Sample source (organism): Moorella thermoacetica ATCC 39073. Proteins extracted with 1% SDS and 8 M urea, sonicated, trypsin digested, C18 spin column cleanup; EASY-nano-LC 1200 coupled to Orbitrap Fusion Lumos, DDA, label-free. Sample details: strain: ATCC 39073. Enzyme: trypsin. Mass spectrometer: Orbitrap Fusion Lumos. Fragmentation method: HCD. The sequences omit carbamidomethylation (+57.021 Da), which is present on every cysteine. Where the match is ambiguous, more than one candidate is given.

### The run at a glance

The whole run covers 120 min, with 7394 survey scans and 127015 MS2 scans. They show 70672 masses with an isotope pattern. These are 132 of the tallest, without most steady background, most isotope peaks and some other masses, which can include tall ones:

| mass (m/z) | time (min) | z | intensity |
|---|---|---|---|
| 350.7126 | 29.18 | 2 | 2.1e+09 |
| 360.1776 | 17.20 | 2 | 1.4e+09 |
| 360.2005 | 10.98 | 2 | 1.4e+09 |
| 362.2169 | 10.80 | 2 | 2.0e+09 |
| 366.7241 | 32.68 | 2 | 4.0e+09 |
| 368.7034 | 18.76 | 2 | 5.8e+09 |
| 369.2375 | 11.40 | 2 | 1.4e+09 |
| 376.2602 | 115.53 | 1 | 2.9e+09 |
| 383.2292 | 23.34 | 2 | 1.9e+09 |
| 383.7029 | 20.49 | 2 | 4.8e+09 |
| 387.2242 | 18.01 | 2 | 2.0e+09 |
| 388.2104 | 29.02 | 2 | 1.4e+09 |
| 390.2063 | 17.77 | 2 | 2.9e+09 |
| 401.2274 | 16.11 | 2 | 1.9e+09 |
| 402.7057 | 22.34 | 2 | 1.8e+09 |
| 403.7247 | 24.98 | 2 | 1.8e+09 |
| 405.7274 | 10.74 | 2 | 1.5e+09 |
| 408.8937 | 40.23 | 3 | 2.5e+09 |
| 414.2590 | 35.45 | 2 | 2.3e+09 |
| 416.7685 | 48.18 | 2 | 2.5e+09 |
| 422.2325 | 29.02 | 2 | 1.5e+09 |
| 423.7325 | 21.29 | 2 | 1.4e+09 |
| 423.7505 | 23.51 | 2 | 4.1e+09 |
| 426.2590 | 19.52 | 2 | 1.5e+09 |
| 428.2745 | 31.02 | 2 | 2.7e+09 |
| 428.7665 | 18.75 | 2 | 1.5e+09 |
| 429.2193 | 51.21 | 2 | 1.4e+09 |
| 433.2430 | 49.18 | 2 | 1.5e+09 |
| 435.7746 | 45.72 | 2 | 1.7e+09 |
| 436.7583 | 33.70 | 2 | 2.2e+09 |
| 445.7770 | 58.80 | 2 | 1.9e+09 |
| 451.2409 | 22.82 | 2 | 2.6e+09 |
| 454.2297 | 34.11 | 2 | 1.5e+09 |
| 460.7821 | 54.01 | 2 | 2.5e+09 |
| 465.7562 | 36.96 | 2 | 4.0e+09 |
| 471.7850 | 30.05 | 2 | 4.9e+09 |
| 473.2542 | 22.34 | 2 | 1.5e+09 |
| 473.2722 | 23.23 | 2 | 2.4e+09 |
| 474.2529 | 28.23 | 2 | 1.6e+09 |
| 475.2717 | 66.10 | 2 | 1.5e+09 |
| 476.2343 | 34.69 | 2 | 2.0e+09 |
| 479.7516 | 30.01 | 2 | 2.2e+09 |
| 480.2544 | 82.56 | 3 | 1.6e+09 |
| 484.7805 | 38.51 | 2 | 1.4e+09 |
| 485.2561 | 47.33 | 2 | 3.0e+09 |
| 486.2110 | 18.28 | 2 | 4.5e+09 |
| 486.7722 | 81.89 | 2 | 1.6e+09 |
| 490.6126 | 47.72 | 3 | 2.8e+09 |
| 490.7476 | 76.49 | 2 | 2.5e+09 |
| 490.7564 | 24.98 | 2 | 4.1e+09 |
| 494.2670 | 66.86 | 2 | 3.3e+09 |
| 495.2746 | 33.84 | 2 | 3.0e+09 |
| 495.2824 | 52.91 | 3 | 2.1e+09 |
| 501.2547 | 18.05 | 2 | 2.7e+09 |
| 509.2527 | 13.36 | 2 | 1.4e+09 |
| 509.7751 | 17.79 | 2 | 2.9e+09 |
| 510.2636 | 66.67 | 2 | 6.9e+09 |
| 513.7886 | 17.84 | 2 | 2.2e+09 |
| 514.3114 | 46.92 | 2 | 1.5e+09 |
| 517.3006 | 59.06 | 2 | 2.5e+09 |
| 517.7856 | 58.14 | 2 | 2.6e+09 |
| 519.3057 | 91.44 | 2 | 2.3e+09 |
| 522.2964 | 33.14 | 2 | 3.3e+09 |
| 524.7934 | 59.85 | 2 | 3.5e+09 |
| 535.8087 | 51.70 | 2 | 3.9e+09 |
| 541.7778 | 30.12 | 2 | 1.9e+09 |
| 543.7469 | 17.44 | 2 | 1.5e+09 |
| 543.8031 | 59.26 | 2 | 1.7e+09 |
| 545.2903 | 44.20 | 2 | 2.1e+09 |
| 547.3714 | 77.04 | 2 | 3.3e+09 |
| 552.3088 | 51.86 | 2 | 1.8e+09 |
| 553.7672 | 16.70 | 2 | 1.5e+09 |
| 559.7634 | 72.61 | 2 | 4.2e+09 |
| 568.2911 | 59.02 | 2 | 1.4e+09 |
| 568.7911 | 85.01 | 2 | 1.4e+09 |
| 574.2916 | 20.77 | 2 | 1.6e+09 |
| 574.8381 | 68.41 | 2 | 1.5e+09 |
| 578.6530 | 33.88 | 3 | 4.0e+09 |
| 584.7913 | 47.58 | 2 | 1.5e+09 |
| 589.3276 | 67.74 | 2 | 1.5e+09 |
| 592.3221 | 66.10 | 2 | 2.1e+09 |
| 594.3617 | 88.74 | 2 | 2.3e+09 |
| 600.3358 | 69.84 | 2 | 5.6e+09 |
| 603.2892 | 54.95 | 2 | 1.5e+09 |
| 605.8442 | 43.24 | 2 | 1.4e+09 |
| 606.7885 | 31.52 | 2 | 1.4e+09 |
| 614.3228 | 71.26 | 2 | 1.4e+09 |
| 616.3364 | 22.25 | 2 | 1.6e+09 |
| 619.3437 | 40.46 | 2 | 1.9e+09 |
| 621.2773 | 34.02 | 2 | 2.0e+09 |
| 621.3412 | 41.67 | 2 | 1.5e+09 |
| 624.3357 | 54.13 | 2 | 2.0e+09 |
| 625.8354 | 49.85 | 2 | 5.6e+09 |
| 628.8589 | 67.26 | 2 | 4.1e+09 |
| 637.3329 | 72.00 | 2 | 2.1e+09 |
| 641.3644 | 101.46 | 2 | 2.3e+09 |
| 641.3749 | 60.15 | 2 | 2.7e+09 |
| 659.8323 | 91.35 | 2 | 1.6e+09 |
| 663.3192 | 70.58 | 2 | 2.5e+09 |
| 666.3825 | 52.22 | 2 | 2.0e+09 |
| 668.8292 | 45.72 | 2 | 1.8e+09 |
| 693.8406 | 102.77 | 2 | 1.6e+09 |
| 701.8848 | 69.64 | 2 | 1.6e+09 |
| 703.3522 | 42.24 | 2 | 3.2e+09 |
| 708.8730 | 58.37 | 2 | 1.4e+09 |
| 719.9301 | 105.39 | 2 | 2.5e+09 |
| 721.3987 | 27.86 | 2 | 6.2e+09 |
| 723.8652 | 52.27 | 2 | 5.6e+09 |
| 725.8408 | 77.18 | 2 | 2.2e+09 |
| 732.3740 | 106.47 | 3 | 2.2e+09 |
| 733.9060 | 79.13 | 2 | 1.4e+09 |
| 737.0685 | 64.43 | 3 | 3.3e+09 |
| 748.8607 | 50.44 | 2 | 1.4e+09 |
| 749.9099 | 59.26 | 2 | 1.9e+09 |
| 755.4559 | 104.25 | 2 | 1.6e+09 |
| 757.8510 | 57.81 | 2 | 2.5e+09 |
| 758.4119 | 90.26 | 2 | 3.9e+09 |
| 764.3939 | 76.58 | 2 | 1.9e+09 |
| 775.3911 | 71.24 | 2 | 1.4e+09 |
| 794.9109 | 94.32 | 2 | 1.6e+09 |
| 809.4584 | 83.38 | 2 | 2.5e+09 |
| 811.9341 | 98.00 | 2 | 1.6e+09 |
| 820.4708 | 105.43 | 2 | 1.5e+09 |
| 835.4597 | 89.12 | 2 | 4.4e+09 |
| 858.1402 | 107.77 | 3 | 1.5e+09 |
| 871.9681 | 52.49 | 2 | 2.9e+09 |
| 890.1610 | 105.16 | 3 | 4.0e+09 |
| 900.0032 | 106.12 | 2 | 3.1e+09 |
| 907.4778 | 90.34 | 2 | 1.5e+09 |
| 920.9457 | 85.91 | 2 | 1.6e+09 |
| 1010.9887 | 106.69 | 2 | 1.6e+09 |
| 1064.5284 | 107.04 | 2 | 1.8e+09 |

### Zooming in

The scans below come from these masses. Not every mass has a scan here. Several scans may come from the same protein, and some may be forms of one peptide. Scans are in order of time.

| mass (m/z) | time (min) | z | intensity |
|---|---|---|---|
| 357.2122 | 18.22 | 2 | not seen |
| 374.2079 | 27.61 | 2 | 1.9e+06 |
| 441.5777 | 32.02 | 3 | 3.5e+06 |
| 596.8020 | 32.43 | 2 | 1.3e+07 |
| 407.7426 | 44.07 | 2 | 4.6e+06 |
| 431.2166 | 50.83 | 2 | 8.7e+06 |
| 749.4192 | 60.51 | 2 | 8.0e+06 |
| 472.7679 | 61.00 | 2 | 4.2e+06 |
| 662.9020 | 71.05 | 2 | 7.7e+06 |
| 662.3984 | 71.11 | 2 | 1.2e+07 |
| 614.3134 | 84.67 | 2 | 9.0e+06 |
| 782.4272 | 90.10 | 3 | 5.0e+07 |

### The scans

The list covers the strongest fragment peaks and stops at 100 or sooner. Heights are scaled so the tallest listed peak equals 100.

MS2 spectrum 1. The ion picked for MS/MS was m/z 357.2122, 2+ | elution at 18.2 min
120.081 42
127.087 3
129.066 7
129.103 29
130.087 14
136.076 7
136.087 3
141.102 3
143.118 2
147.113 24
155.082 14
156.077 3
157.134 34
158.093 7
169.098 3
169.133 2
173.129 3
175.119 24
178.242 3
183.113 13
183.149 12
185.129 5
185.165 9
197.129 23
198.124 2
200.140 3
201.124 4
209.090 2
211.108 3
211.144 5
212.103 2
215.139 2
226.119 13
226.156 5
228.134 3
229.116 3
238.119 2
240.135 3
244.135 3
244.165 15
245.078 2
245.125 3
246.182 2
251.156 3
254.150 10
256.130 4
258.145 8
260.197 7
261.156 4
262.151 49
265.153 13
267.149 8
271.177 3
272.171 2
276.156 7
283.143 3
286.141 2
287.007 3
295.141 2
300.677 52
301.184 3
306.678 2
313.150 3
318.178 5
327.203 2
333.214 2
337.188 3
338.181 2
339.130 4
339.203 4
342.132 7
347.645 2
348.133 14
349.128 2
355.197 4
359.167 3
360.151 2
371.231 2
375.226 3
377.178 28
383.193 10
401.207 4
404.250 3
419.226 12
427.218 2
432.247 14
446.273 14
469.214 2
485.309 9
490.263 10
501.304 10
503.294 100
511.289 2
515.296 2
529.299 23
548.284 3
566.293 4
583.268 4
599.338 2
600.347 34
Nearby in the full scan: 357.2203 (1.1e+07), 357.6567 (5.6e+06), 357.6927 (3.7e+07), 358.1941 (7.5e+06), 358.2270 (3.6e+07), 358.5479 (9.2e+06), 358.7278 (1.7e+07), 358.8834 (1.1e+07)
Peak identities:
y(1)	147.113
y(2)	276.156
y(3)	375.226
y(4)	432.247
y(5)	529.299
y(5)^2	265.153
b(2)	185.129
b(4)	339.203
y(1)-H2O	129.103
y(1)-NH3	130.087
y(2)-H2O	258.145
y(5)-H2O	511.289
a(2)	157.134
Suggested sequence: AIPGVEK (good)
Protein: Cell division protein FtsX (Moth_0245, Q2RLV9)

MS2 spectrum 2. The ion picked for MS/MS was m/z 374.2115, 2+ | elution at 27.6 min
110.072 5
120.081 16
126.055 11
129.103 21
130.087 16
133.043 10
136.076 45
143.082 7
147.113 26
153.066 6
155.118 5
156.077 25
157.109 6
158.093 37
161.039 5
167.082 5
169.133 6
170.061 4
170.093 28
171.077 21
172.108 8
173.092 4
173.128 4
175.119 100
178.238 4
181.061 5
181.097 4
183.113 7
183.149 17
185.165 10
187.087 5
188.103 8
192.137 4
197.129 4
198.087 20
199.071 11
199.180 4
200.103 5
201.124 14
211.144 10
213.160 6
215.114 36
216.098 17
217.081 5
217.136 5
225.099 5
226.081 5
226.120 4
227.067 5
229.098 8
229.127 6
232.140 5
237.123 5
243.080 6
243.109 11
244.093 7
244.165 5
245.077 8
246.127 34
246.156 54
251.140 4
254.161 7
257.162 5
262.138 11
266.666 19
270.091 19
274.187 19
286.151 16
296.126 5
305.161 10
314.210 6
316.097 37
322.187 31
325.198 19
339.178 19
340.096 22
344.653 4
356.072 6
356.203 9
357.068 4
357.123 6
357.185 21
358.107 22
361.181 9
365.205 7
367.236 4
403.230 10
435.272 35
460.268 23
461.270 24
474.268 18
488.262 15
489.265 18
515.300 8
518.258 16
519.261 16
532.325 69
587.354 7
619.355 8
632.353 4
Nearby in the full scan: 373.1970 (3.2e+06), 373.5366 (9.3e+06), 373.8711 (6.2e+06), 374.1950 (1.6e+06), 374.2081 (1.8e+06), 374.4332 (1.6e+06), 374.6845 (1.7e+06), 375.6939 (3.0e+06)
Peak identities: nothing assigned
Suggested sequence: no peptide assigned

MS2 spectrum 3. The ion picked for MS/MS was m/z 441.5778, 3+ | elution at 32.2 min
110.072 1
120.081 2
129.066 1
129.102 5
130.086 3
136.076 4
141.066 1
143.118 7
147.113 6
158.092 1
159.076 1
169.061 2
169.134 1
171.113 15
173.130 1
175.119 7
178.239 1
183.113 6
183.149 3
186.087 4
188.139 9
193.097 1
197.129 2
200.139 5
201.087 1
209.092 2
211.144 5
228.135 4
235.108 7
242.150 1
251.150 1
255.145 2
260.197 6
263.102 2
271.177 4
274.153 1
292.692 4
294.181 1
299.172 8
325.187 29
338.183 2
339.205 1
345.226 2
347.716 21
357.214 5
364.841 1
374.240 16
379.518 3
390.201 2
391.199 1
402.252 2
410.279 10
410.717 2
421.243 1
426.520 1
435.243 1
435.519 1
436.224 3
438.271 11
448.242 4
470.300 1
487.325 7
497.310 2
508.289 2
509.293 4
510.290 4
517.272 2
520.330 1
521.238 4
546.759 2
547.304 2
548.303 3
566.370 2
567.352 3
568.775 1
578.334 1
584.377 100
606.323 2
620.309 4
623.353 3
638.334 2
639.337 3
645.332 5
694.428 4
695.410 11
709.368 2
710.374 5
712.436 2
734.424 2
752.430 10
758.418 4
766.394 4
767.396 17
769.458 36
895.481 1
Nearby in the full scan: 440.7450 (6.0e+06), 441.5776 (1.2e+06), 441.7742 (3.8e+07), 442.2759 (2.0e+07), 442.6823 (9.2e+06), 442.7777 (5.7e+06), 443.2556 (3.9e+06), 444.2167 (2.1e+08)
Peak identities:
y(1)	175.119
y(3)	402.252
y(4)	517.272
y(5)	645.332
y(6)	758.418
y(7)	895.481
y(7)^2	448.242
y(9)^2	548.303
b(2)	228.135
y(1)-NH3	158.092
b(5)-H2O	547.304
b(5)-H2O^2	274.153
a(2)	200.139
imm H	110.072
Suggested sequence: QVSLHIQDQVR (good)
Protein: Cell division protein FtsX (Moth_0245, Q2RLV9)
Apparently also in the isolation window: LGQPLNIK/2 at m/z 441.77, with y(1) 147.113, b(2) 171.113, y(2) 260.197, b(3) 299.172, y(3) 374.240, y(4) 487.325, y(5) 584.377, b(6) 623.353, y(6) 712.436, y(7) 769.458

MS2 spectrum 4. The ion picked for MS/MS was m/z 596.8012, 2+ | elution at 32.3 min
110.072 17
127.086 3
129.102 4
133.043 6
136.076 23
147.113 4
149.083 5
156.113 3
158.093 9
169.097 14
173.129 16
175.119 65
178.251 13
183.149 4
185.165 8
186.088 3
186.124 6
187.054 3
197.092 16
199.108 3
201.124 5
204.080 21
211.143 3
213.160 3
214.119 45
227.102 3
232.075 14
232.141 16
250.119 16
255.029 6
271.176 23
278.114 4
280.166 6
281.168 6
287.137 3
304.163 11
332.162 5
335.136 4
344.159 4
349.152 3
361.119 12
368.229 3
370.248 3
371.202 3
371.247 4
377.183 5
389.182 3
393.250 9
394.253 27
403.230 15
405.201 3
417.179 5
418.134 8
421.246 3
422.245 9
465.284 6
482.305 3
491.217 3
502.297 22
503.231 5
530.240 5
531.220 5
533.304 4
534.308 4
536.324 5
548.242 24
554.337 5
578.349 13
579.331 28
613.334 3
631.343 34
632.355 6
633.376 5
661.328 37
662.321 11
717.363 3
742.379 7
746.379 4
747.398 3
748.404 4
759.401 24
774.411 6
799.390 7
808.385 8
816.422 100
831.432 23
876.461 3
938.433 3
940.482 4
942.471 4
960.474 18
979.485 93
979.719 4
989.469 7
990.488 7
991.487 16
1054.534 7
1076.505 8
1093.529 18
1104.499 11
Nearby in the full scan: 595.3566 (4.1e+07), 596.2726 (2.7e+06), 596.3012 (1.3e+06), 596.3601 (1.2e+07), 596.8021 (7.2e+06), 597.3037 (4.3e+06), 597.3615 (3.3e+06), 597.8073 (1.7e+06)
Peak identities:
y(1)	175.119
y(2)	304.163
y(3)	403.230
y(4)	502.297
y(5)	631.343
y(6)	759.401
y(7)	816.422
y(8)	979.485
y(9)	1093.529
b(2)	214.119
b(3)	377.183
y(1)-NH3	158.093
y(2)-NH3	287.137
y(5)-H2O	613.334
y(6)-NH3	742.379
y(6)-H2O^2	371.202
y(7)-NH3	799.390
y(9)-NH3	1076.505
b(2)-NH3	197.092
b(4)-NH3	417.179
a(2)	186.124
internal GQ	186.088
internal NY-CO	250.119
internal NY	278.114
internal NYG	335.136
internal YGQ	349.152
imm Y	136.076
Suggested sequence: VNYGQEVVER (firm)
Protein: Cell division protein FtsX (Moth_0245, Q2RLV9)
Apparently also in the isolation window: CAEGILGGSDGR/2 at m/z 596.27, with b(2) 232.075, y(2) 232.141, b(3) 361.119, y(5) 491.217, b(5) 531.220, y(6) 548.242, y(7) 661.328, y(8) 774.411, y(9) 831.432, y(10) 960.474

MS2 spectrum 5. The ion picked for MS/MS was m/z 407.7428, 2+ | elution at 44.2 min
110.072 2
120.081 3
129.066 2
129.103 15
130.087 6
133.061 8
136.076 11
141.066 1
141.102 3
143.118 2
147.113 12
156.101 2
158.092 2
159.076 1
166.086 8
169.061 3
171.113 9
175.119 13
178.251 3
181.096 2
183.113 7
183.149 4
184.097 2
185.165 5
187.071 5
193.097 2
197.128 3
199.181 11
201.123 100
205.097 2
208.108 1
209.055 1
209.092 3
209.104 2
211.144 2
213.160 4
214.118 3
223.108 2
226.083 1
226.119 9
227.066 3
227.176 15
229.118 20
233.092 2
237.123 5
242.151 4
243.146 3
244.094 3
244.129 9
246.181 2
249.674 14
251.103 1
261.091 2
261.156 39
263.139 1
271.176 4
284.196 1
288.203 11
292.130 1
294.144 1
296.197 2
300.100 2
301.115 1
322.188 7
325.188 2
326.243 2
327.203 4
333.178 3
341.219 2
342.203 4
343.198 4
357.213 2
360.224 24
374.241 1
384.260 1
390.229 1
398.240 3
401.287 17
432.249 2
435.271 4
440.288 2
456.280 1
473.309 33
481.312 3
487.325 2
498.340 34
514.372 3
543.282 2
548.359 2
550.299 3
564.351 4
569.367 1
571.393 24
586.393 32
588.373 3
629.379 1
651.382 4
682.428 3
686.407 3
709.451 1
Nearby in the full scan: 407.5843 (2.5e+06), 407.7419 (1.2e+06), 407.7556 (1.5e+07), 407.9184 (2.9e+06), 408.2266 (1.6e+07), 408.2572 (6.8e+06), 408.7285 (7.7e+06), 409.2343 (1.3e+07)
Peak identities:
y(1)	175.119
y(2)	288.203
y(3)	401.287
y(4)	514.372
y(5)	571.393
b(2)	244.094
b(3)	301.115
y(1)-NH3	158.092
y(2)-NH3	271.176
y(3)-NH3	384.260
y(6)-NH3	682.428
b(2)-H2O	226.083
b(2)-NH3	227.066
Suggested sequence: DQGLLLR (good)
Protein: Cell division protein FtsX (Moth_0245, Q2RLV9)
Apparently also in the isolation window: DLILVNK/2 at m/z 407.76, with y(1) 147.113, b(2) 229.118, y(2) 261.156, b(3) 342.203, y(3) 360.224, y(4) 473.309, y(5) 586.393

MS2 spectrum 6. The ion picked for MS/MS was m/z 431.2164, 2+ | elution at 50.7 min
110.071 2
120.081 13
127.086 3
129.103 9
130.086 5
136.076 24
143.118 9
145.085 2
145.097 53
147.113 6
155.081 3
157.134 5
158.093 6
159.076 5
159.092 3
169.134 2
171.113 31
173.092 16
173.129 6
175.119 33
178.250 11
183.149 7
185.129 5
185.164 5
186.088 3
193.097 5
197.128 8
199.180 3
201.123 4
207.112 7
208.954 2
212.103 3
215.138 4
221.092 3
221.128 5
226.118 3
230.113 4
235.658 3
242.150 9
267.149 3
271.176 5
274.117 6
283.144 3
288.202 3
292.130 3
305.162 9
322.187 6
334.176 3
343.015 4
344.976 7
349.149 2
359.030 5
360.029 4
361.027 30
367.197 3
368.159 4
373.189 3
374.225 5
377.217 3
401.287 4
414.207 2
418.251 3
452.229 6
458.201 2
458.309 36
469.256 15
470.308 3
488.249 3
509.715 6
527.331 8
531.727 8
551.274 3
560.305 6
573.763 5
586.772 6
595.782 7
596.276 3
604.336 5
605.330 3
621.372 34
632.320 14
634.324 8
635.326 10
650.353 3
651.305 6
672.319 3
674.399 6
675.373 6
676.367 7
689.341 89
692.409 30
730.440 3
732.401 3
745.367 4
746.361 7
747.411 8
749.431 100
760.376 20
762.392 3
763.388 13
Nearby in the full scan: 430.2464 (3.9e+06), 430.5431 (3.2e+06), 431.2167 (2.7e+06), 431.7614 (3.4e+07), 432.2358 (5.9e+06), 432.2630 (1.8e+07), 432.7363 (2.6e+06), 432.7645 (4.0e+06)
Peak identities:
y(1)	175.119
y(2)	322.187
y(3)	469.256
y(4)	632.320
y(5)	689.341
y(6)	760.376
b(2)	173.092
b(3)	230.113
y(1)-NH3	158.093
y(2)-NH3	305.162
y(3)-NH3	452.229
y(5)-NH3	672.319
b(2)-H2O	155.081
b(3)-H2O	212.103
a(2)	145.097
internal AGY	292.130
internal GYF	368.159
imm F	120.081
imm Y	136.076
Suggested sequence: TAGYFFR (firm)
Protein: Cell division protein FtsX (Moth_0245, Q2RLV9)
Apparently also in the isolation window: LGAYGLIR/2 at m/z 431.76, with b(2) 171.113, b(3) 242.150, y(2) 288.202, y(3) 401.287, y(4) 458.309, y(5) 621.372, y(6) 692.409, y(7) 749.431

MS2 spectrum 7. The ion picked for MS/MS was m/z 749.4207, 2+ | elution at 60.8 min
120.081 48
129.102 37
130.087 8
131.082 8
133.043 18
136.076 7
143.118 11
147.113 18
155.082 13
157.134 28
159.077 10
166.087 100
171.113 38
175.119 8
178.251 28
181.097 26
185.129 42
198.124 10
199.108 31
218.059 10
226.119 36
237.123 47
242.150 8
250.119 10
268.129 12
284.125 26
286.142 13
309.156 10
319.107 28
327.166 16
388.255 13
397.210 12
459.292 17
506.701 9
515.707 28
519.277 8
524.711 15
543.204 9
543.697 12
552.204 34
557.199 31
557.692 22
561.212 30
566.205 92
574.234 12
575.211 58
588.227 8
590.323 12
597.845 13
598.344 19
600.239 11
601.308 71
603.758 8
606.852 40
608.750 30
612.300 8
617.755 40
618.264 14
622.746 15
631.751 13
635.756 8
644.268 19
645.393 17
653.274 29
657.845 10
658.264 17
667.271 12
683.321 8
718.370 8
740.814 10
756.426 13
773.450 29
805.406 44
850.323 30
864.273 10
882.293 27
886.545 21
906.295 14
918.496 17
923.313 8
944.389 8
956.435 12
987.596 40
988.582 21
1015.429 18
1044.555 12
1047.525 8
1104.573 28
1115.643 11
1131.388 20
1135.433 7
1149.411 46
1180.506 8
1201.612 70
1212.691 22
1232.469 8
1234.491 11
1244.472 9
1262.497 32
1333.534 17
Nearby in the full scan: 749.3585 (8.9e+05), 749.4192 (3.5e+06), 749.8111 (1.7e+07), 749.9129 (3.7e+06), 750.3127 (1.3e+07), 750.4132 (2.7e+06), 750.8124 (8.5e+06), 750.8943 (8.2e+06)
Peak identities:
y(1)	147.113
y(4)	388.255
y(5)	459.292
y(7)	645.393
y(8)	773.450
y(9)	886.545
y(10)	987.596
y(11)	1115.643
y(12)	1212.691
y(12)^2	606.852
b(2)	171.113
b(3)	286.142
b(6)	612.300
y(1)-H2O	129.102
y(1)-NH3	130.087
y(8)-NH3	756.426
y(12)-H2O^2	597.845
y(12)-NH3^2	598.344
b(3)-H2O	268.129
a(2)	143.118
Suggested sequence: VADPQTIQSVAGAIK (firm)
Protein: Cell division protein FtsX (Moth_0245, Q2RLV9)
Apparently also in the isolation window: ALLPGEISQASGEVK/2 at m/z 749.91, with b(2) 185.129, y(5) 519.277, y(7) 718.370, y(8) 805.406, y(9) 918.496, y(12) 1201.612

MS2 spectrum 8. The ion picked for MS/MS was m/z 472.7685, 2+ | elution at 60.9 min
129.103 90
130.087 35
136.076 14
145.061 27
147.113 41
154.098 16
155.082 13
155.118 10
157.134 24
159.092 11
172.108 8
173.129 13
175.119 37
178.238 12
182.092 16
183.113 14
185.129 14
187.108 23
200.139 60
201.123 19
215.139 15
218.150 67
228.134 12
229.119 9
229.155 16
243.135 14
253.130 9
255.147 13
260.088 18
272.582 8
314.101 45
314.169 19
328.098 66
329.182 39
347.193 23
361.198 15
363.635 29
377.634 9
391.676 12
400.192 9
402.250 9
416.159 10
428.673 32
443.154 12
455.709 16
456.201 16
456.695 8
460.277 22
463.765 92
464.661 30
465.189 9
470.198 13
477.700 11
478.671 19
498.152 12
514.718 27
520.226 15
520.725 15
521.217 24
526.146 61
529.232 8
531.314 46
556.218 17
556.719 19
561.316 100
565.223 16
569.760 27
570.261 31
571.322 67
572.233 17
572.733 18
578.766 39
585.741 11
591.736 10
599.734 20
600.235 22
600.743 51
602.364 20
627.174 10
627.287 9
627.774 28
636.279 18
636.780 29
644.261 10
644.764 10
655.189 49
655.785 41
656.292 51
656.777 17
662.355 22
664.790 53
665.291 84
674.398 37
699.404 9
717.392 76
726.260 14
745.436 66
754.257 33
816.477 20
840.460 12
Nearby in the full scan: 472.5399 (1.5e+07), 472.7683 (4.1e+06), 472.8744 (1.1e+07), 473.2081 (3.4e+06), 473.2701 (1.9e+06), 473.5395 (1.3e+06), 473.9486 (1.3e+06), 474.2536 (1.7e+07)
Peak identities:
y(1)	175.119
y(2)	361.198
y(4)	561.316
y(5)	674.398
y(6)	745.436
y(7)	816.477
b(2)-H2O	182.092
b(3)-H2O	253.130
a(2)	172.108
precursor-H2O^2	463.765
imm W	159.092
Suggested sequence: QAALSLWR (firm)
Protein: Cell division protein FtsX (Moth_0245, Q2RLV9)

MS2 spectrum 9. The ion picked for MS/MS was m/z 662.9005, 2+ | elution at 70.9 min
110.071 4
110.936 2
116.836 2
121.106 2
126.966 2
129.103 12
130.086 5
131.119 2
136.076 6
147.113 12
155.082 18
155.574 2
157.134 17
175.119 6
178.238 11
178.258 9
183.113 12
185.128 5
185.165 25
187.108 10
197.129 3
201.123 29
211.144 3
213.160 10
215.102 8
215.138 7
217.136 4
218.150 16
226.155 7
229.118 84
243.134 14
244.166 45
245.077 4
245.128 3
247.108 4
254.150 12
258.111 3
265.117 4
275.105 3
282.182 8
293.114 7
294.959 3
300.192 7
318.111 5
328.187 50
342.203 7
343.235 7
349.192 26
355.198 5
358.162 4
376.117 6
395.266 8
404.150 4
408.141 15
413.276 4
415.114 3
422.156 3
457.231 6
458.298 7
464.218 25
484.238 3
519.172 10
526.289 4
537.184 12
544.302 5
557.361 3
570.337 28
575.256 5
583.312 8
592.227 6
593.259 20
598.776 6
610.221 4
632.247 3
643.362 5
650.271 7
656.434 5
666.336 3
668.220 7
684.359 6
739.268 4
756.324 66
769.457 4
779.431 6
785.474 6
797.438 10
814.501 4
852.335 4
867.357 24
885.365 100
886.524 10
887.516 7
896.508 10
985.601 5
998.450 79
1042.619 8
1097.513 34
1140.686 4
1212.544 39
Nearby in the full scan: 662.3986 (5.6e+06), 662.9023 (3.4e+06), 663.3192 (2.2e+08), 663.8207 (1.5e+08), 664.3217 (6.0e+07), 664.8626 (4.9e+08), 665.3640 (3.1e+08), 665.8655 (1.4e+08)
Peak identities:
y(1)	147.113
y(2)	244.166
y(3)	343.235
y(5)	557.361
y(6)	656.434
y(7)	785.474
y(8)	886.524
y(9)	985.601
y(10)	1042.619
y(11)^2	570.337
b(2)	185.128
b(3)	282.182
y(1)-H2O	129.103
y(1)-NH3	130.086
y(2)-H2O	226.155
a(2)	157.134
Suggested sequence: ALPGVTEVTLVPK picked at isotope +1 (good)
Protein: Cell division protein FtsX (Moth_0245, Q2RLV9)

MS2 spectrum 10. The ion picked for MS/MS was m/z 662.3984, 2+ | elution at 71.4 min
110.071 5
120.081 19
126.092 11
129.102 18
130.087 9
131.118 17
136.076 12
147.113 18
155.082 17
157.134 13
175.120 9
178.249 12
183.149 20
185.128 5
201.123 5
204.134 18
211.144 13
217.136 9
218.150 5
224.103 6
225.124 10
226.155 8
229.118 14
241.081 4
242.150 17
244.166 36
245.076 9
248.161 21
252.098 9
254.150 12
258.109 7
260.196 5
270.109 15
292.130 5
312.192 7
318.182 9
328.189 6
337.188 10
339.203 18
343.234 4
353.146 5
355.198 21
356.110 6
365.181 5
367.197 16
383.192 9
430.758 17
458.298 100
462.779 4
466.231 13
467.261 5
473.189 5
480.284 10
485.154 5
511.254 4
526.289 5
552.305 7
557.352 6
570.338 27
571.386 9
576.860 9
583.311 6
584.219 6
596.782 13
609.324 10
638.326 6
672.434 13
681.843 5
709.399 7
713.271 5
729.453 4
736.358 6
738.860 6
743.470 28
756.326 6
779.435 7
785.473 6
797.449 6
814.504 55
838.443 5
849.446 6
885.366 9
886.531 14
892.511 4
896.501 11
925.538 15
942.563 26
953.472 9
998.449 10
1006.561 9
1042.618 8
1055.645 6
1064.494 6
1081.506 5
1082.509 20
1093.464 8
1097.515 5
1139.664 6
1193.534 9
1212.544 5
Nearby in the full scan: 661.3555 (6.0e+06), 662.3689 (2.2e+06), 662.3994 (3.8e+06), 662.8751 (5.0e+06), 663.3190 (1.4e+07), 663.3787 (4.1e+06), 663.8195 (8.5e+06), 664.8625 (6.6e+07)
Peak identities:
y(1)	147.113
y(2)	244.166
y(3)	343.234
y(7)	785.473
y(8)	886.531
y(10)	1042.618
y(11)	1139.664
y(11)^2	570.338
b(2)	185.128
b(4)	339.203
y(1)-H2O	129.102
y(1)-NH3	130.087
y(2)-H2O	226.155
a(2)	157.134
Suggested sequence: ALPGVTEVTLVPK (good)
Protein: Cell division protein FtsX (Moth_0245, Q2RLV9)
Apparently also in the isolation window: DGPLQAATIPITK/2 at m/z 662.87, with y(2) 248.161, b(3) 270.109, b(4) 383.192, y(4) 458.298, b(5) 511.254, y(5) 571.386, y(6) 672.434, y(7) 743.470, y(8) 814.504, y(9) 942.563, y(10) 1055.645

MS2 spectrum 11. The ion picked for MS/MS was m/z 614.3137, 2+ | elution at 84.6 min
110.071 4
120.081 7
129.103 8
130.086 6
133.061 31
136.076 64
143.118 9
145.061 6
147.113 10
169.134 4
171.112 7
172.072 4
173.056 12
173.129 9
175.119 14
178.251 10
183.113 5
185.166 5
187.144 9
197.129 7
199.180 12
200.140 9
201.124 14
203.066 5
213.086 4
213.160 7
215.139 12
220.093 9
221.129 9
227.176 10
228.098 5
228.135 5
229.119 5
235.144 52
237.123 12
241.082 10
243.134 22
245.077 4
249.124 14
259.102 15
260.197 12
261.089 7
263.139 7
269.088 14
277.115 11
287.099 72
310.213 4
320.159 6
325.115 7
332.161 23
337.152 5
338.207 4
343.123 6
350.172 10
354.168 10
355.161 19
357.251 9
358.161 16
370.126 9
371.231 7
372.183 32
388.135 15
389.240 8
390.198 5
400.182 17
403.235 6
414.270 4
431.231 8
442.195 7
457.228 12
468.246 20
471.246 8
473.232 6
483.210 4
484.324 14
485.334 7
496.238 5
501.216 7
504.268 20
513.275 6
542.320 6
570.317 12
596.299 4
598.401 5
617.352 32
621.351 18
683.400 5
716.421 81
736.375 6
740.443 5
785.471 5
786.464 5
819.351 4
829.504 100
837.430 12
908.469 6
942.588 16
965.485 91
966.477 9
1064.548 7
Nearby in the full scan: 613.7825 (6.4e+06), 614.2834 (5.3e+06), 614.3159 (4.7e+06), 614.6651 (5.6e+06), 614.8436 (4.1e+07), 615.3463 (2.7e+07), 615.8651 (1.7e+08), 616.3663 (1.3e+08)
Peak identities:
y(1)	175.119
y(4)	621.351
y(5)	736.375
y(6)	837.430
y(7)	908.469
y(8)	965.485
y(9)	1064.548
b(2)	263.139
b(3)	320.159
a(2)	235.144
internal VGA	228.135
imm F	120.081
imm Y	136.076
Suggested sequence: YVGATDWFIR (firm)
Protein: Cell division protein FtsX (Moth_0245, Q2RLV9)
Apparently also in the isolation window: DGNIIVLDELK/2 at m/z 614.84, with y(1) 147.113, b(2) 173.056, y(2) 260.197, b(3) 287.099, y(3) 389.240, b(4) 400.182, y(4) 504.268, y(5) 617.352, y(6) 716.421, y(7) 829.504, y(8) 942.588

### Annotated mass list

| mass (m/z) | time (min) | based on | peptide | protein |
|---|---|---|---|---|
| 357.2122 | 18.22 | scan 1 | AIPGVEK | Cell division protein FtsX (Q2RLV9) |
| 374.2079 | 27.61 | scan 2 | no label | - |
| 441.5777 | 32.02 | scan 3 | QVSLHIQDQVR | Cell division protein FtsX (Q2RLV9) |
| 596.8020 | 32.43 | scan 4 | VNYGQEVVER | Cell division protein FtsX (Q2RLV9) |
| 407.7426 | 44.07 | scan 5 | DQGLLLR | Cell division protein FtsX (Q2RLV9) |
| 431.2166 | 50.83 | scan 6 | TAGYFFR | Cell division protein FtsX (Q2RLV9) |
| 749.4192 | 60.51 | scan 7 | VADPQTIQSVAGAIK | Cell division protein FtsX (Q2RLV9) |
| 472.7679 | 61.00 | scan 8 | QAALSLWR | Cell division protein FtsX (Q2RLV9) |
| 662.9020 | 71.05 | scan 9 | ALPGVTEVTLVPK picked at isotope +1 | Cell division protein FtsX (Q2RLV9) |
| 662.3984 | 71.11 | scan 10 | ALPGVTEVTLVPK | Cell division protein FtsX (Q2RLV9) |
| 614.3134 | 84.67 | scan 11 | YVGATDWFIR | Cell division protein FtsX (Q2RLV9) |
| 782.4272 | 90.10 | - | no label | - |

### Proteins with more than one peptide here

- Scans 1, 3, 4, 5, 6, 7, 8, 9, 10 and 11: 9 peptides of Cell division protein FtsX (Moth_0245, Q2RLV9). These scans cover residues 5-19, 72-95, 130-161, 208-217 and 262-268 of its 295 residues.